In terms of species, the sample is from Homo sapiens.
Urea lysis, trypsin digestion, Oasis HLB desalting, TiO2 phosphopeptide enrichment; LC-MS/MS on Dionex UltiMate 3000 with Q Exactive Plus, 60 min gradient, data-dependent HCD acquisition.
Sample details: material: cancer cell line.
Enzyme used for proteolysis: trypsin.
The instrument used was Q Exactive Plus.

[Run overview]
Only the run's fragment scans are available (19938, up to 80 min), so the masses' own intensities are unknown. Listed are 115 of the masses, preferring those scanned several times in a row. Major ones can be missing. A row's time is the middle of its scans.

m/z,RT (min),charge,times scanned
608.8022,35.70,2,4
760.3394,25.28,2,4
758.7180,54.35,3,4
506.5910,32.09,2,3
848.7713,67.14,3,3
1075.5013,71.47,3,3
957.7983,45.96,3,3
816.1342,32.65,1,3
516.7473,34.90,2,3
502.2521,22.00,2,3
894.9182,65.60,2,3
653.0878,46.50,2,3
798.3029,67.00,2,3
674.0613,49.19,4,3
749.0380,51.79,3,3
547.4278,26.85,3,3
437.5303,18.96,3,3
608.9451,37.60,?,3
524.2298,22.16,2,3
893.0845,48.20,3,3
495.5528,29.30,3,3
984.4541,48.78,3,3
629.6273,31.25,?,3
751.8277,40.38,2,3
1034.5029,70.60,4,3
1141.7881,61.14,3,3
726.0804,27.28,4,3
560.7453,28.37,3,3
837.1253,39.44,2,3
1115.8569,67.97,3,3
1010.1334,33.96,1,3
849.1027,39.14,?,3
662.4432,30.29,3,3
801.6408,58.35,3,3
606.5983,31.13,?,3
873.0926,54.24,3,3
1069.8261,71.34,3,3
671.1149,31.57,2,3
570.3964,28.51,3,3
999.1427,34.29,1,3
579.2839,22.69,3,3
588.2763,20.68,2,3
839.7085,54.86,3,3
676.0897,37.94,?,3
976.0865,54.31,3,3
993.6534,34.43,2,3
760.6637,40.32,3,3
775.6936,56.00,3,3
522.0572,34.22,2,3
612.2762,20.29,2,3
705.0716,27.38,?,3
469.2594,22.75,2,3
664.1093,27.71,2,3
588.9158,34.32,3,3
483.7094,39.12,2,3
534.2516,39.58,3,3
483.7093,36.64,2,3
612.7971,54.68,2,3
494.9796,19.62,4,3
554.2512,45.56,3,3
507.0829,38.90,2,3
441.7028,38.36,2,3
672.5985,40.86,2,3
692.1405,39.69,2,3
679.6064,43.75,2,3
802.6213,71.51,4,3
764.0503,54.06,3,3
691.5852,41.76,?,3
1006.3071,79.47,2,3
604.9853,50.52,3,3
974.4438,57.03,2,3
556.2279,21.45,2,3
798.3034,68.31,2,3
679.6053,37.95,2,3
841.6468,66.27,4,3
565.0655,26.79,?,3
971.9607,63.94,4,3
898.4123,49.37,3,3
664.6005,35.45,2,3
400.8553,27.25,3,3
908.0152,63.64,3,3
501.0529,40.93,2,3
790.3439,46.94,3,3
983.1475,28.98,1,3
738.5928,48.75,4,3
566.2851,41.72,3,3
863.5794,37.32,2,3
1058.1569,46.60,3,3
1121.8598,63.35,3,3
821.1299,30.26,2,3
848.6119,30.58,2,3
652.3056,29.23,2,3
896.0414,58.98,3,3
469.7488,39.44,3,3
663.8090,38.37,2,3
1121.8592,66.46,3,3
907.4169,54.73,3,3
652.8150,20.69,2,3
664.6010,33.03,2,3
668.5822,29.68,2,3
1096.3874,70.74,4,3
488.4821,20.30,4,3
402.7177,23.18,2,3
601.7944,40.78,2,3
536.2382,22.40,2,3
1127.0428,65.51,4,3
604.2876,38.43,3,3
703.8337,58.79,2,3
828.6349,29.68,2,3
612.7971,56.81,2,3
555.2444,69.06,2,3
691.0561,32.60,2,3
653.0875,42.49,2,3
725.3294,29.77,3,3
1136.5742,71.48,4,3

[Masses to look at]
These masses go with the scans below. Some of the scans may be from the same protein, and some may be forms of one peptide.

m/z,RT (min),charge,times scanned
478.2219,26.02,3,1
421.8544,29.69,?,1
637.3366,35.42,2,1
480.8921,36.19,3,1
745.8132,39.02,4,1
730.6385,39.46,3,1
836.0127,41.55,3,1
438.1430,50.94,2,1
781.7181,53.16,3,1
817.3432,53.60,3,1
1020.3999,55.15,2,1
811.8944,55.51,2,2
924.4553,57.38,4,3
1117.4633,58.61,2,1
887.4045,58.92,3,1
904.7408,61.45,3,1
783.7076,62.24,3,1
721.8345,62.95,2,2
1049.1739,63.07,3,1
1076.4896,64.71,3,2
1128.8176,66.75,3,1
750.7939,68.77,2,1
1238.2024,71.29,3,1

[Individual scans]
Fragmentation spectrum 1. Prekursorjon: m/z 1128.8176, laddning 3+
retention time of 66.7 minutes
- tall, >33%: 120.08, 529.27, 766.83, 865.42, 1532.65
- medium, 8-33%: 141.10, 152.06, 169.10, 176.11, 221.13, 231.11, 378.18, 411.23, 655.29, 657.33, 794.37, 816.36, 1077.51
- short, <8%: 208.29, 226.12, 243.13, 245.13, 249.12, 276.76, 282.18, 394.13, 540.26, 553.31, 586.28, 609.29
Peak assignments: {"y5": 529.27, "y6": 657.33, "y8": 865.42, "y10": 1077.51, "b2": 249.12, "y14-H3PO4": 1532.65, "y14-H3PO4++": 766.83, "y15-H3PO4++": 816.36, "b2-H2O": 231.11, "b3-H2O": 378.18, "a2": 221.13, "int. PA-CO": 141.10, "int. PA": 169.10, "int. QP": 226.12, "int. LE": 243.13, "int. FP": 245.13, "int. PAL": 282.18, "int. YDD": 394.13, "int. PALE": 411.23, "int. PALEED": 655.29, "immonium F": 120.08}
Plausible peptides: {"FTFPALEEDVIYDDVPC(cam)ES(ph)PDAHQPGAER": "high"}
Source protein: Rho guanine nucleotide exchange factor 10-like protein (ARHGEF10L, Q9HCE6)

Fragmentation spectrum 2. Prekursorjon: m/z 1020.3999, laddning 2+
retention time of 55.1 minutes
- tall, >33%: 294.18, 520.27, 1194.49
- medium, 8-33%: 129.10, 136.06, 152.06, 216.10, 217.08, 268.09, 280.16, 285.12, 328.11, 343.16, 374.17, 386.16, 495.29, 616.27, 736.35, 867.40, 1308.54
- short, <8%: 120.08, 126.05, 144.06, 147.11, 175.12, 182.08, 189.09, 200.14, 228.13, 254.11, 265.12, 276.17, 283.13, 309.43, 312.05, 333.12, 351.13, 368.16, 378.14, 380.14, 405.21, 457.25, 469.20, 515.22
Peak assignments: {"y1": 147.11, "y2": 294.18, "y4": 520.27, "y6": 736.35, "y7": 867.40, "y10": 1194.49, "y11": 1308.54, "y1-H2O": 129.10, "y2-H2O": 276.17, "y3-H2O": 405.21, "b3-H3PO4": 285.12, "b4-H3PO4": 386.16, "int. SE-CO": 189.09, "int. SE": 217.08, "int. PDD": 328.11, "int. PEF": 374.17, "immonium F": 120.08}
Plausible peptides: {"SQS(ph)TTFNPDDMSEPEFK": "low", "S(ph)QSTTFNPDDMSEPEFK": "very low", "SQSTT(ph)FNPDDMSEPEFK": "very low", "SQST(ph)TFNPDDMSEPEFK": "very low"}
Too few site-determining ions to place the modification firmly.
Source protein: Liprin-beta-1 (PPFIBP1, Q86W92)

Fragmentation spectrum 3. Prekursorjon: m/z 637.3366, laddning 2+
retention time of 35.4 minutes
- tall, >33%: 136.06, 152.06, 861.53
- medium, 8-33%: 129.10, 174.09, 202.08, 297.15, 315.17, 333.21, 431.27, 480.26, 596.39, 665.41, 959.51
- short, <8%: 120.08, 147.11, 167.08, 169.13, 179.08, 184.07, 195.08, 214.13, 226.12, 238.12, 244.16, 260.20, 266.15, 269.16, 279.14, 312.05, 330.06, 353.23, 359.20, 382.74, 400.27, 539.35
Peak assignments: {"y1": 147.11, "y2": 244.16, "y3": 400.27, "y5": 596.39, "y8": 959.51, "y8++": 480.26, "b2": 202.08, "b3": 315.17, "y1-H2O": 129.10, "y6-H3PO4": 665.41, "y6-H3PO4++": 333.21, "y7-H3PO4++": 382.74, "y8-H3PO4": 861.53, "y8-H3PO4++": 431.27, "b2-H2O": 184.07, "b3-H2O": 297.15, "a2": 174.09, "int. PVR": 353.23}
Plausible peptides: {"NSIPVS(ph)PVRPK": "very high"}
Source protein: SH3 and PX domain-containing protein 2A (SH3PXD2A, Q5TCZ1)

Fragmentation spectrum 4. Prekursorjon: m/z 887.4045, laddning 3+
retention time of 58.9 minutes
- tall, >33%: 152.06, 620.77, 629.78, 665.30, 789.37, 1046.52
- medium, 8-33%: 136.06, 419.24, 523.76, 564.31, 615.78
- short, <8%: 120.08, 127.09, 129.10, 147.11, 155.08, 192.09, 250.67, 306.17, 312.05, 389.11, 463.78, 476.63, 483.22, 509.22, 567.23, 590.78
Peak assignments: none made
Plausible peptides: none found

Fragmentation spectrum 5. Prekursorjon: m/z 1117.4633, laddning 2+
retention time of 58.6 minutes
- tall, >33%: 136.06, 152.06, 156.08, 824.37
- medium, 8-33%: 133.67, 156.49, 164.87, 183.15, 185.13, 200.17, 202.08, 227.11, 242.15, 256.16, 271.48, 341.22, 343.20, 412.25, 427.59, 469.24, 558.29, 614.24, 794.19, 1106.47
Peak assignments: {"y1": 156.08, "y2": 227.11, "y5": 614.24, "y7": 824.37, "b2": 185.13, "b3": 256.16, "b4": 343.20, "b6": 558.29, "int. SN": 202.08}
Plausible peptides: {"ALASNTSFFSGC(cam)S(ph)PIEEEAH": "moderate", "ALASNTSFFS(ph)GC(cam)SPIEEEAH": "very low"}
Too few site-determining ions to place the modification firmly.
Source protein: Chromosome-associated kinesin KIF4A (KIF4A, O95239) (or a close relative)

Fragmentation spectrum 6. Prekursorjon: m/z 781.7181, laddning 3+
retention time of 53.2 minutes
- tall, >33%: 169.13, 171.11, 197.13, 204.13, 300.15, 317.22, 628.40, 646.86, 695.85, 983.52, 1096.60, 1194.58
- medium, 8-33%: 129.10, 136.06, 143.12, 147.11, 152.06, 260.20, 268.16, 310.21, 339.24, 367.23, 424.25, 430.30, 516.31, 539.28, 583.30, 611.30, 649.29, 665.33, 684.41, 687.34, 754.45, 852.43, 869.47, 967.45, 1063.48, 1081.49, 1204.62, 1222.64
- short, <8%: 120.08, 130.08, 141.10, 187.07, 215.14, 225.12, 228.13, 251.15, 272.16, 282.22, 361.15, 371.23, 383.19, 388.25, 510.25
Peak assignments: {"y1": 147.11, "y2": 260.20, "y3": 388.25, "y5": 516.31, "y7": 684.41, "b2": 171.11, "b3": 300.15, "y1-H2O": 129.10, "y1-NH3": 130.08, "y3-NH3": 371.23, "y13-H3PO4": 1222.64, "a2": 143.12, "a3": 272.16}
Plausible peptides: {"LGELTMQLHPVADS(ph)SPAGAQIK": "low", "LGELTMQLHPVADSS(ph)PAGAQIK": "low"}
Too few site-determining ions to place the modification firmly.
Source protein: a variant or close relative of BPTF-associated chromatin complex component 1 (BACC1, Q8IXM2)

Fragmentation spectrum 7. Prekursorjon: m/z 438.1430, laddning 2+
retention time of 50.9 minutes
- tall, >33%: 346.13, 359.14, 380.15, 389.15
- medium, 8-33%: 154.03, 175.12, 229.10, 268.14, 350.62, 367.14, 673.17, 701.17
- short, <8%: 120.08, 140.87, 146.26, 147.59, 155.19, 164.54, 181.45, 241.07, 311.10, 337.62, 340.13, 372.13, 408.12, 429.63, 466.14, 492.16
Peak assignments: none made
Plausible peptides: no confident match

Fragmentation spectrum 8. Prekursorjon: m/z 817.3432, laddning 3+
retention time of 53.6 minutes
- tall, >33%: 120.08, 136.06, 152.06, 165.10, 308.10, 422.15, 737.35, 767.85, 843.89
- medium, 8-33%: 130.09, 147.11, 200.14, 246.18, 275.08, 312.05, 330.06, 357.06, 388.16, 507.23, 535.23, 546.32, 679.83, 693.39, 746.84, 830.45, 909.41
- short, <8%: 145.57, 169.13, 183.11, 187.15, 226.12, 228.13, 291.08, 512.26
Peak assignments: {"y1": 147.11, "y2": 246.18, "y5": 546.32, "y6": 693.39, "y7": 830.45, "y12++": 679.83, "y13++": 737.35, "b2": 308.10, "b3": 422.15, "b4": 535.23, "y1-NH3": 130.09, "y16-H3PO4++": 843.89, "y17-H3PO4++": 909.41, "a4": 507.23, "int. NI-CO": 200.14, "int. NI": 228.13, "int. C(cam)N": 275.08, "int. C(cam)NI": 388.16, "immonium F": 120.08}
Plausible peptides: {"FC(cam)NIMGS(ph)SN(deam)GVDQEHFSNVVK": "high"}
Source protein: Tropomodulin-3 (TMOD3, Q9NYL9)

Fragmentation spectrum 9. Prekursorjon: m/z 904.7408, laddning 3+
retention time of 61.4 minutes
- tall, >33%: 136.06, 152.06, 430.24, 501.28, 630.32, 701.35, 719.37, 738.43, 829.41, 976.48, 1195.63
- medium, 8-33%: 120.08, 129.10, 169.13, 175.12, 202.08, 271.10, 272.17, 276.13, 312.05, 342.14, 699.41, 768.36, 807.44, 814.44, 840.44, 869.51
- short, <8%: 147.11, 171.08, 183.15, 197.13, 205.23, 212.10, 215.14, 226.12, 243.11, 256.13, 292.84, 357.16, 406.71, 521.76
Peak assignments: {"y1": 175.12, "y4": 430.24, "y5": 501.28, "y6": 630.32, "y7": 701.35, "y8": 829.41, "y9": 976.48, "b2": 202.08, "b3-H3PO4": 271.10, "b4-H3PO4": 342.14, "int. PV-CO": 169.13, "int. PV": 197.13, "int. APS": 256.13, "int. FQ": 276.13, "immonium F": 120.08}
Plausible peptides: {"SNS(ph)APLIHGLSDTS(ph)PVFQAEAPSAR": "very low", "S(ph)NSAPLIHGLSDTS(ph)PVFQAEAPSAR": "very low", "SNS(ph)APLIHGLSDT(ph)SPVFQAEAPSAR": "very low", "SNSAPLIHGLS(ph)DTS(ph)PVFQAEAPSAR": "very low"}
Too few site-determining ions to place the modification firmly.
Source protein: PPP2R1A-PPP2R2A-interacting phosphatase regulator 1 (PABIR1, Q96E09), if the peptide is right

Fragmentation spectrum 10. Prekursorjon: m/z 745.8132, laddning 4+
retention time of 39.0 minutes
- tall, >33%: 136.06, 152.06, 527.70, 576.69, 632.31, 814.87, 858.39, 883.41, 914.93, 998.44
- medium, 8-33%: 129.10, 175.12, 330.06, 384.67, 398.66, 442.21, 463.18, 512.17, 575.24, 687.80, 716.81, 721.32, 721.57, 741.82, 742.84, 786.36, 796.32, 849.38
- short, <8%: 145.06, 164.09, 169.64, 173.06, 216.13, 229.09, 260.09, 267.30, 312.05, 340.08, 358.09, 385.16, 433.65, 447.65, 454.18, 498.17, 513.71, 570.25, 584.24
Peak assignments: {"y1": 175.12, "y5": 632.31, "y7": 883.41, "y7++": 442.21, "y8": 998.44, "y13++": 742.84, "y14++": 786.36, "y15++": 814.87, "y16++": 858.39, "y17++": 914.93, "b2": 173.06, "b3": 260.09, "b8++": 447.65, "b9++": 512.17, "b10++": 576.69, "y16-H2O++": 849.38, "b8-H3PO4": 796.32, "b8-H3PO4++": 398.66, "b9-H3PO4++": 463.18, "b10-H3PO4++": 527.70, "b11-H3PO4++": 584.24, "a2": 145.06, "precursor-H3PO4++++": 721.32, "int. KS": 216.13, "precursor-H3PO4++++ iso1": 721.57}
Plausible peptides: {"DGSS(ph)KSDHEELSGSSTNLADHNPSSWR": "low", "DGSSKS(ph)DHEELSGSSTNLADHNPSSWR": "low", "DGS(ph)SKSDHEELSGSSTNLADHNPSSWR": "very low"}
Too few site-determining ions to place the modification firmly.
Source protein: Homeobox protein Meis2 (MEIS2, O14770)

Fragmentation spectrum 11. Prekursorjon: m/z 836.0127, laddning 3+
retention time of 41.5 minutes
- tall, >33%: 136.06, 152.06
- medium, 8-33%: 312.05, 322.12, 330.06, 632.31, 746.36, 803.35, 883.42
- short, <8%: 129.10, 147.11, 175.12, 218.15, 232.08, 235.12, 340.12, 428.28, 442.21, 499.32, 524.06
Peak assignments: {"y1": 175.12, "y5": 632.31, "y6": 746.36, "y7": 883.42, "y7++": 442.21, "b3": 340.12, "b3-H2O": 322.12, "precursor-H3PO4+++": 803.35}
Plausible peptides: {"SDHEELSGSS(ph)TNLADHNPSSWR": "very low", "SDHEELSGS(ph)STNLADHNPSSWR": "very low", "SDHEELS(ph)GSSTNLADHNPSSWR": "very low", "SDHEELSGSST(ph)NLADHNPSSWR": "very low"}
Too few site-determining ions to place the modification firmly.
Source protein: Homeobox protein Meis2 (MEIS2, O14770), if the peptide is right

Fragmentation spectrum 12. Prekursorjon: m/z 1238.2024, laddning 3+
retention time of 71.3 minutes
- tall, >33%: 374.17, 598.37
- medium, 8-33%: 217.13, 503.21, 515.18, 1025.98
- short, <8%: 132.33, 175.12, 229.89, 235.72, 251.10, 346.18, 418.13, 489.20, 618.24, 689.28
Peak assignments: {"y1": 175.12, "y5": 598.37, "y19++": 1025.98, "b3": 418.13, "b4": 515.18, "int. PFE": 374.17, "int. EDPF": 489.20, "int. PFEE": 503.21, "int. PFEEAD": 689.28}
Plausible peptides: {"(ac)-MEDPFEEADQPTTEPGMVLDSVEAGDTT(ph)PPTKR": "low", "(ac)-MEDPFEEADQPTTEPGMVLDS(ph)VEAGDTTPPTKR": "very low", "(ac)-MEDPFEEADQPTTEPGMVLDSVEAGDT(ph)TPPTKR": "very low"}
Too few site-determining ions to place the modification firmly.
Source protein: Phosphatase and actin regulator 4 (PHACTR4, Q8IZ21), if the peptide is right

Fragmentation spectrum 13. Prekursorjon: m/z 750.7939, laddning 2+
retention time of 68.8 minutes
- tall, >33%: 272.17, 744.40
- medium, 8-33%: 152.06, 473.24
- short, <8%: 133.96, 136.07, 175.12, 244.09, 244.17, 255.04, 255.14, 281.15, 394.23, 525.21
Peak assignments: {"y1": 175.12, "y2": 272.17, "y6": 744.40, "b2": 255.04, "y2-NH3": 255.14, "b3-H3PO4": 244.09, "int. PFID": 473.24}
Plausible peptides: {"SS(ph)SSFT(ph)PFIDPR": "very low", "S(ph)SSSFT(ph)PFIDPR": "very low", "SSS(ph)SFT(ph)PFIDPR": "very low", "SS(ph)SS(ph)FTPFIDPR": "very low"}
Too few site-determining ions to place the modification firmly.
Source protein: Mitogen-activated protein kinase kinase kinase kinase 4 (MAP4K4, O95819), if the peptide is right

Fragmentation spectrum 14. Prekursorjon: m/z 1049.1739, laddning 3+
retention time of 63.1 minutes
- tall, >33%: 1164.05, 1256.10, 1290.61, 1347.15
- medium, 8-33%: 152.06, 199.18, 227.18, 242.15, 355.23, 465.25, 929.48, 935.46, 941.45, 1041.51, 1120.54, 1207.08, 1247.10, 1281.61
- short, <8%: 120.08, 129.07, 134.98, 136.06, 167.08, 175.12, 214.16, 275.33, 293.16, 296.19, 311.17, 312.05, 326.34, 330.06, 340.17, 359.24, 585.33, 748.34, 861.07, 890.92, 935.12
Peak assignments: {"y1": 175.12, "y3": 359.24, "y5": 585.33, "y8++": 465.25, "y13++": 748.34, "y16++": 890.92, "y17++": 941.45, "y19++": 1041.51, "y21++": 1120.54, "y22++": 1164.05, "y24++": 1256.10, "b2": 227.18, "b3": 355.23, "y24-H2O++": 1247.10, "y25-H3PO4++": 1290.61, "y26-H3PO4++": 1347.15, "a2": 199.18, "int. LQ-CO": 214.16, "int. LQ": 242.15, "immonium F": 120.08}
Plausible peptides: {"LLQIS(ph)PSSGTTVTSVVGFSC(cam)DGMRPEAIR": "high", "LLQISPS(ph)SGTTVTSVVGFSC(cam)DGMRPEAIR": "very low"}
Too few site-determining ions to place the modification firmly.
Source protein: Mitogen-activated protein kinase kinase kinase kinase 4 (MAP4K4, O95819)

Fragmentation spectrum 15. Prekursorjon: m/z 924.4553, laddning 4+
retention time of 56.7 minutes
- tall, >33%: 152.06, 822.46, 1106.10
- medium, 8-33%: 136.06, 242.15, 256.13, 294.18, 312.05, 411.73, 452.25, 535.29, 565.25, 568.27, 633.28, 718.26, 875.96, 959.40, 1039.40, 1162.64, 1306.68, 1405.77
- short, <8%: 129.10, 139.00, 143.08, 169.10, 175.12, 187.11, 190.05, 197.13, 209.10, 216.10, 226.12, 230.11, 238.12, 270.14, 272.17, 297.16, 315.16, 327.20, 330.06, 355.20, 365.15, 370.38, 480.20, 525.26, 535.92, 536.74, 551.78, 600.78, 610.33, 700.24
Peak assignments: {"y1": 175.12, "y7": 822.46, "y7++": 411.73, "y11": 1162.64, "y12++": 610.33, "y13": 1306.68, "y14": 1405.77, "b2": 209.10, "b7": 718.26, "b9": 959.40, "b9++": 480.20, "b10++": 536.74, "b11++": 565.25, "b12++": 600.78, "y23-H3PO4++": 1106.10, "b4-H3PO4": 365.15, "b7-H2O": 700.24, "b12-H3PO4++": 551.78, "int. AA": 143.08, "int. PA": 169.10, "int. VS": 187.11, "int. GPA": 226.12, "int. LQ": 242.15, "int. PAS": 256.13, "int. ATP": 270.14, "int. GPAA": 297.16, "int. GAVS": 315.16, "int. AVSP": 355.20}
Plausible peptides: {"AHSS(ph)PASLQLGAVSPGTLT(ph)PTGVVSGPAATPTAQHLR": "low", "AHS(ph)SPASLQLGAVSPGTLT(ph)PTGVVSGPAATPTAQHLR": "very low", "AHSS(ph)PASLQLGAVSPGTLTPT(ph)GVVSGPAATPTAQHLR": "very low", "AHSS(ph)PASLQLGAVSPGT(ph)LTPTGVVSGPAATPTAQHLR": "very low"}
Too few site-determining ions to place the modification firmly.
Source protein: Transcriptional coactivator YAP1 (YAP1, P46937), if the peptide is right

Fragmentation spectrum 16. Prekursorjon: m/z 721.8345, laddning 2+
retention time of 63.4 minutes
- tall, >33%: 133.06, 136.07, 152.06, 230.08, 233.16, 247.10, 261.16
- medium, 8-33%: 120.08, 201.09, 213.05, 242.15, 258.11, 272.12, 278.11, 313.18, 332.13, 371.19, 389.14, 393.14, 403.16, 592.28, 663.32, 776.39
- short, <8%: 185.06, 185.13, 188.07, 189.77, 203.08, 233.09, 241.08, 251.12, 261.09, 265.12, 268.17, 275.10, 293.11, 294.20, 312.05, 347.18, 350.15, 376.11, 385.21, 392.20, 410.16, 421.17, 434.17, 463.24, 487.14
Peak assignments: {"y1": 133.06, "y2": 247.10, "y3": 410.16, "b2": 261.16, "b3": 392.20, "b4": 463.24, "b5": 592.28, "b6": 663.32, "b7": 776.39, "y2-NH3": 230.08, "y3-NH3": 393.14, "a2": 233.16, "int. AL": 185.13, "int. AQ(deam)": 201.09, "int. MA": 203.08, "int. LQ": 242.15, "int. QE": 258.11, "int. EY-CO": 265.12, "int. AQ(deam)A": 272.12, "int. EY-H2O": 275.10, "int. YN": 278.11, "int. EY": 293.11, "int. ALQ": 313.18, "int. MAQ(deam)": 332.13, "int. FMA": 350.15, "int. LQE": 371.19, "int. AQ(deam)AL": 385.21, "int. MAQ(deam)A": 403.16, "int. QEY": 421.17, "immonium F": 120.08, "immonium Y": 136.07}
Plausible peptides: {"LFMAQ(deam)ALQEYNN": "very high"}
Source protein: Eukaryotic translation initiation factor 3 subunit H (EIF3H, O15372)

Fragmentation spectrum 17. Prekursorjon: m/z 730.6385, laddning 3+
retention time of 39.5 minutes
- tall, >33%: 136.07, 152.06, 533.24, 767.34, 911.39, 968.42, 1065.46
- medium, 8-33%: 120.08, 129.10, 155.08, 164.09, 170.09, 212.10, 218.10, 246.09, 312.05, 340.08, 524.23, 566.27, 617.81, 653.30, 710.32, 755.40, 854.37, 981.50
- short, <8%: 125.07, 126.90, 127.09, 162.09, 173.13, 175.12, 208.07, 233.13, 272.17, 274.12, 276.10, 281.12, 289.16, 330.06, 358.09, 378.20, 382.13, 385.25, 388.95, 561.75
Peak assignments: {"y1": 175.12, "y3": 289.16, "y6": 566.27, "y7": 653.30, "y8": 710.32, "y9": 767.34, "y10": 854.37, "y11": 911.39, "y12": 968.42, "y13": 1065.46, "y13++": 533.24, "y14++": 561.75, "b2": 246.09, "y13-H2O++": 524.23, "a2": 218.10, "int. GP-CO": 127.09, "int. GP": 155.08, "int. GGP": 212.10}
Plausible peptides: {"NMGGPYGGGNYGPGGSGGSGGYGGR": "very high"}
Source protein: Heterogeneous nuclear ribonucleoproteins A2/B1 (HNRNPA2B1, P22626)

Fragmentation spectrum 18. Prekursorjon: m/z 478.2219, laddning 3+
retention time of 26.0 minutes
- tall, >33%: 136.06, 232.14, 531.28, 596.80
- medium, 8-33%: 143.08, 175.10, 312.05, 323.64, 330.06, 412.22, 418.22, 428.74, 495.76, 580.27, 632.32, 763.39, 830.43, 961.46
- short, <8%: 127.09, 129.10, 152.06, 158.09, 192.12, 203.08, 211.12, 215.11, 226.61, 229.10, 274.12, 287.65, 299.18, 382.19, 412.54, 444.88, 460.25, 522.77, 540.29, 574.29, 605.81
Peak assignments: {"y2": 232.14, "y4": 460.25, "y10++": 580.27, "b2": 143.08, "b3": 274.12, "y1-NH3": 158.09, "y2-NH3": 215.11, "y7-H3PO4": 763.39, "y7-H3PO4++": 382.19, "y9-H3PO4++": 495.76, "y10-H3PO4++": 531.28, "y11-H3PO4++": 596.80, "y12-H3PO4++": 632.32, "int. AM": 203.08, "int. AAR": 299.18}
Plausible peptides: {"AAMAARPHS(ph)IDGR": "very high"}
Source protein: Heterogeneous nuclear ribonucleoproteins A2/B1 (HNRNPA2B1, P22626)

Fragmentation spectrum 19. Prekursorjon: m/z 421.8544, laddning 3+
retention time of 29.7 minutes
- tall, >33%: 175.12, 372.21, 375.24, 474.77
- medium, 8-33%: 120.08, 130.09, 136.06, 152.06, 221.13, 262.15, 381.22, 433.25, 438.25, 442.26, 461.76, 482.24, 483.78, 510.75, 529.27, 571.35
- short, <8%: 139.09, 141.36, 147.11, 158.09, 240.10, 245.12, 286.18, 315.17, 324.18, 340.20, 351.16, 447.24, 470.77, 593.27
Peak assignments: {"y1": 175.12, "y2": 262.15, "y3": 375.24, "y5": 571.35, "y5++": 286.18, "y1-NH3": 158.09, "y2-NH3": 245.12, "y8-H3PO4++": 482.24}
Plausible peptides: {"TTS(ph)RS(ph)PVLSR": "low", "T(ph)TSRS(ph)PVLSR": "very low", "TT(ph)SRS(ph)PVLSR": "very low", "T(ph)TS(ph)RSPVLSR": "very low"}
Too few site-determining ions to place the modification firmly.
Source protein: Mitogen-activated protein kinase kinase kinase kinase 4 (MAP4K4, O95819)

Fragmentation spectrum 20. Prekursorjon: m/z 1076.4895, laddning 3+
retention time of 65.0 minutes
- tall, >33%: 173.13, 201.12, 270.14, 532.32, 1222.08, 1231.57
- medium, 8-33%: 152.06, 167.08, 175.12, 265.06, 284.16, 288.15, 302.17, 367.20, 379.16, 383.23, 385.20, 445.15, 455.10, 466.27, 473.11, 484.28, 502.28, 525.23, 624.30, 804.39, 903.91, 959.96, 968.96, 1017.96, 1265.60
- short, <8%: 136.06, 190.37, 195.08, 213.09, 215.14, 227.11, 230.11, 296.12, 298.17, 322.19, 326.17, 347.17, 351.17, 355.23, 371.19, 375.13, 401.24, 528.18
Peak assignments: {"y1": 175.12, "y2": 322.19, "y4": 532.32, "y15++": 903.91, "y17++": 1017.96, "y21++": 1231.57, "b2": 201.12, "b3": 288.15, "b4": 401.24, "b5": 502.28, "y14-H3PO4++": 804.39, "y17-H3PO4++": 968.96, "b3-H2O": 270.14, "b4-H2O": 383.23, "b5-H2O": 484.28, "a2": 173.13, "int. PD": 213.09, "int. LT": 215.14, "int. TQ": 230.11, "int. PS(ph)": 265.06, "int. SLT-H2O": 284.16, "int. SLT": 302.17, "int. PDL": 326.17}
Plausible peptides: {"TVSLTPS(ph)PTTQVETPDLVDHDNTS(ph)PLFR": "moderate", "TVSLTPS(ph)PTTQVETPDLVDHDNT(ph)SPLFR": "very low", "TVSLTPS(ph)PTTQVET(ph)PDLVDHDNTSPLFR": "very low"}
Too few site-determining ions to place the modification firmly.
Source protein: Tyrosine-protein phosphatase non-receptor type 12 (PTPN12, Q05209), if the peptide is right

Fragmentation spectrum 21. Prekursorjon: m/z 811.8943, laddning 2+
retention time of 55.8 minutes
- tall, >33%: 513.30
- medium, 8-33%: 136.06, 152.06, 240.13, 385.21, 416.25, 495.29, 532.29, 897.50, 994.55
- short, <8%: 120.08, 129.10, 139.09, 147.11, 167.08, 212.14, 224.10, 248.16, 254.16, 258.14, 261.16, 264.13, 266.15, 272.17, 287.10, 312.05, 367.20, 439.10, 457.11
Peak assignments: {"y1": 147.11, "y2": 248.16, "y4": 416.25, "y5": 513.30, "y9": 897.50, "b3": 258.14, "y1-H2O": 129.10, "y5-H2O": 495.29, "y11-H3PO4++": 532.29, "b3-H2O": 240.13, "int. LF": 261.16, "int. PPA": 266.15, "int. PPAT": 367.20, "int. PTSV": 385.21, "immonium F": 120.08}
Plausible peptides: {"GSLFGS(ph)PPTSVPPATK": "very high"}
Source protein: WASH complex subunit 2A (WASHC2A, Q641Q2) (or a close relative)

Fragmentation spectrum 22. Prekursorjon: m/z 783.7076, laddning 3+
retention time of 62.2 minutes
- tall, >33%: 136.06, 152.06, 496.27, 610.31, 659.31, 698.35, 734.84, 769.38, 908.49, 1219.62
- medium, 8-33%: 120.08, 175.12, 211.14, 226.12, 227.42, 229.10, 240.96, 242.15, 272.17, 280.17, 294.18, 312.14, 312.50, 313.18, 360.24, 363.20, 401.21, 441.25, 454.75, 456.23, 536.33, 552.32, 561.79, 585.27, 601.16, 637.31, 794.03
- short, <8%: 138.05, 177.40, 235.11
Peak assignments: {"y1": 175.12, "y4": 456.23, "y5": 585.27, "y6": 698.35, "y8": 908.49, "y8++": 454.75, "y11++": 659.31, "b2": 242.15, "b4": 441.25, "y9-H3PO4++": 496.27, "y10-H3PO4++": 561.79, "y11-H3PO4": 1219.62, "y11-H3PO4++": 610.31, "int. PL": 211.14, "int. PM": 229.10, "int. QAL": 313.18}
Plausible peptides: {"IQQALTS(ph)PLPMT(ph)PILEGSHR": "moderate", "IQQALT(ph)SPLPMT(ph)PILEGSHR": "very low"}
Too few site-determining ions to place the modification firmly.
Source protein: Phosphatase and actin regulator 4 (PHACTR4, Q8IZ21)

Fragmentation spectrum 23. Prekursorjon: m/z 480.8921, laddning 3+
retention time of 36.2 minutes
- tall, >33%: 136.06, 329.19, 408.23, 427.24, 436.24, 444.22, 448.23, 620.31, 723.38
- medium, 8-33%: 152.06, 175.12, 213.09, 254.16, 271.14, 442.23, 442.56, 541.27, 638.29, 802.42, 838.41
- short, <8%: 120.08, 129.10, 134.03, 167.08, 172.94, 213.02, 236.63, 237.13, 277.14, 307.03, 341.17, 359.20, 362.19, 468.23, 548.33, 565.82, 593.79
Peak assignments: {"y1": 175.12, "y3": 329.19, "y4": 444.22, "y5": 541.27, "y5++": 271.14, "b2": 254.16, "b4": 408.23, "b6": 620.31, "y7-H3PO4": 723.38, "y7-H3PO4++": 362.19, "y8-H3PO4": 838.41, "y9-H3PO4++": 468.23, "y12-H3PO4++": 593.79, "b2-NH3": 237.13, "b8-H3PO4": 802.42, "precursor-H3PO4+++": 448.23, "int. PD": 213.09}
Plausible peptides: {"RPPGPDLS(ph)PDGPR": "very high"}
Source protein: Fibroblast growth factor receptor 4 (FGFR4, P22455)

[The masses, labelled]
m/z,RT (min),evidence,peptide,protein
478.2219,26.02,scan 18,AAMAARPHS(ph)IDGR,HNRNPA2B1
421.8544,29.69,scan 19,TTS(ph)RS(ph)PVLSR (site uncertain),MAP4K4
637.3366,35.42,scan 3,NSIPVS(ph)PVRPK,SH3PXD2A
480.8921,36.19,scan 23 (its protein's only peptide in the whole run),RPPGPDLS(ph)PDGPR,FGFR4 (rests on one peptide)
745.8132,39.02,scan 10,DGSS(ph)KSDHEELSGSSTNLADHNPSSWR (site uncertain),MEIS2
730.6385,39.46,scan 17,NMGGPYGGGNYGPGGSGGSGGYGGR,HNRNPA2B1
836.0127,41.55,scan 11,SDHEELSGSS(ph)TNLADHNPSSWR (only a guess),"MEIS2, if the peptide is right"
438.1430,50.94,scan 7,not assigned,-
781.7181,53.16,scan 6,LGELTMQLHPVADS(ph)SPAGAQIK (site uncertain),a variant or close relative of BACC1
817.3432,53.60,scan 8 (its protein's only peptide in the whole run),FC(cam)NIMGS(ph)SN(deam)GVDQEHFSNVVK,TMOD3 (rests on one peptide)
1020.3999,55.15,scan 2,SQS(ph)TTFNPDDMSEPEFK (site uncertain),PPFIBP1
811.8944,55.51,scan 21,GSLFGS(ph)PPTSVPPATK,WASHC2A (or a close relative)
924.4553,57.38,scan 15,AHSS(ph)PASLQLGAVSPGTLT(ph)PTGVVSGPAATPTAQHLR (only a guess),"YAP1, if the peptide is right"
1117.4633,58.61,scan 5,ALASNTSFFSGC(cam)S(ph)PIEEEAH (site uncertain),KIF4A (or a close relative)
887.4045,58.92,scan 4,not assigned,-
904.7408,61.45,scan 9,SNS(ph)APLIHGLSDTS(ph)PVFQAEAPSAR (only a guess),"PABIR1, if the peptide is right"
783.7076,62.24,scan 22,IQQALTS(ph)PLPMT(ph)PILEGSHR (site uncertain),PHACTR4
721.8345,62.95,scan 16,LFMAQ(deam)ALQEYNN,EIF3H
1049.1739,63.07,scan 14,LLQIS(ph)PSSGTTVTSVVGFSC(cam)DGMRPEAIR (site uncertain),MAP4K4
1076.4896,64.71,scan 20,TVSLTPS(ph)PTTQVETPDLVDHDNTS(ph)PLFR (uncertain),"PTPN12, if the peptide is right"
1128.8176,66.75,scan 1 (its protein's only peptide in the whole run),FTFPALEEDVIYDDVPC(cam)ES(ph)PDAHQPGAER,ARHGEF10L (rests on one peptide)
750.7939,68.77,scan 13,SS(ph)SSFT(ph)PFIDPR (only a guess),"MAP4K4, if the peptide is right"
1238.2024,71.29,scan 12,(ac)-MEDPFEEADQPTTEPGMVLDSVEAGDTT(ph)PPTKR (only a guess),"PHACTR4, if the peptide is right"

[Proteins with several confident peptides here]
- Scans 14 and 19: 2 peptides of Mitogen-activated protein kinase kinase kinase kinase 4 (MAP4K4, O95819). These scans cover residues 627-636 and 864-892 of its 1239 residues. Scan 13 may belong here too.
- Scans 17 and 18: 2 peptides of Heterogeneous nuclear ribonucleoproteins A2/B1 (HNRNPA2B1, P22626). These scans cover residues 77-89 and 326-350 of its 353 residues.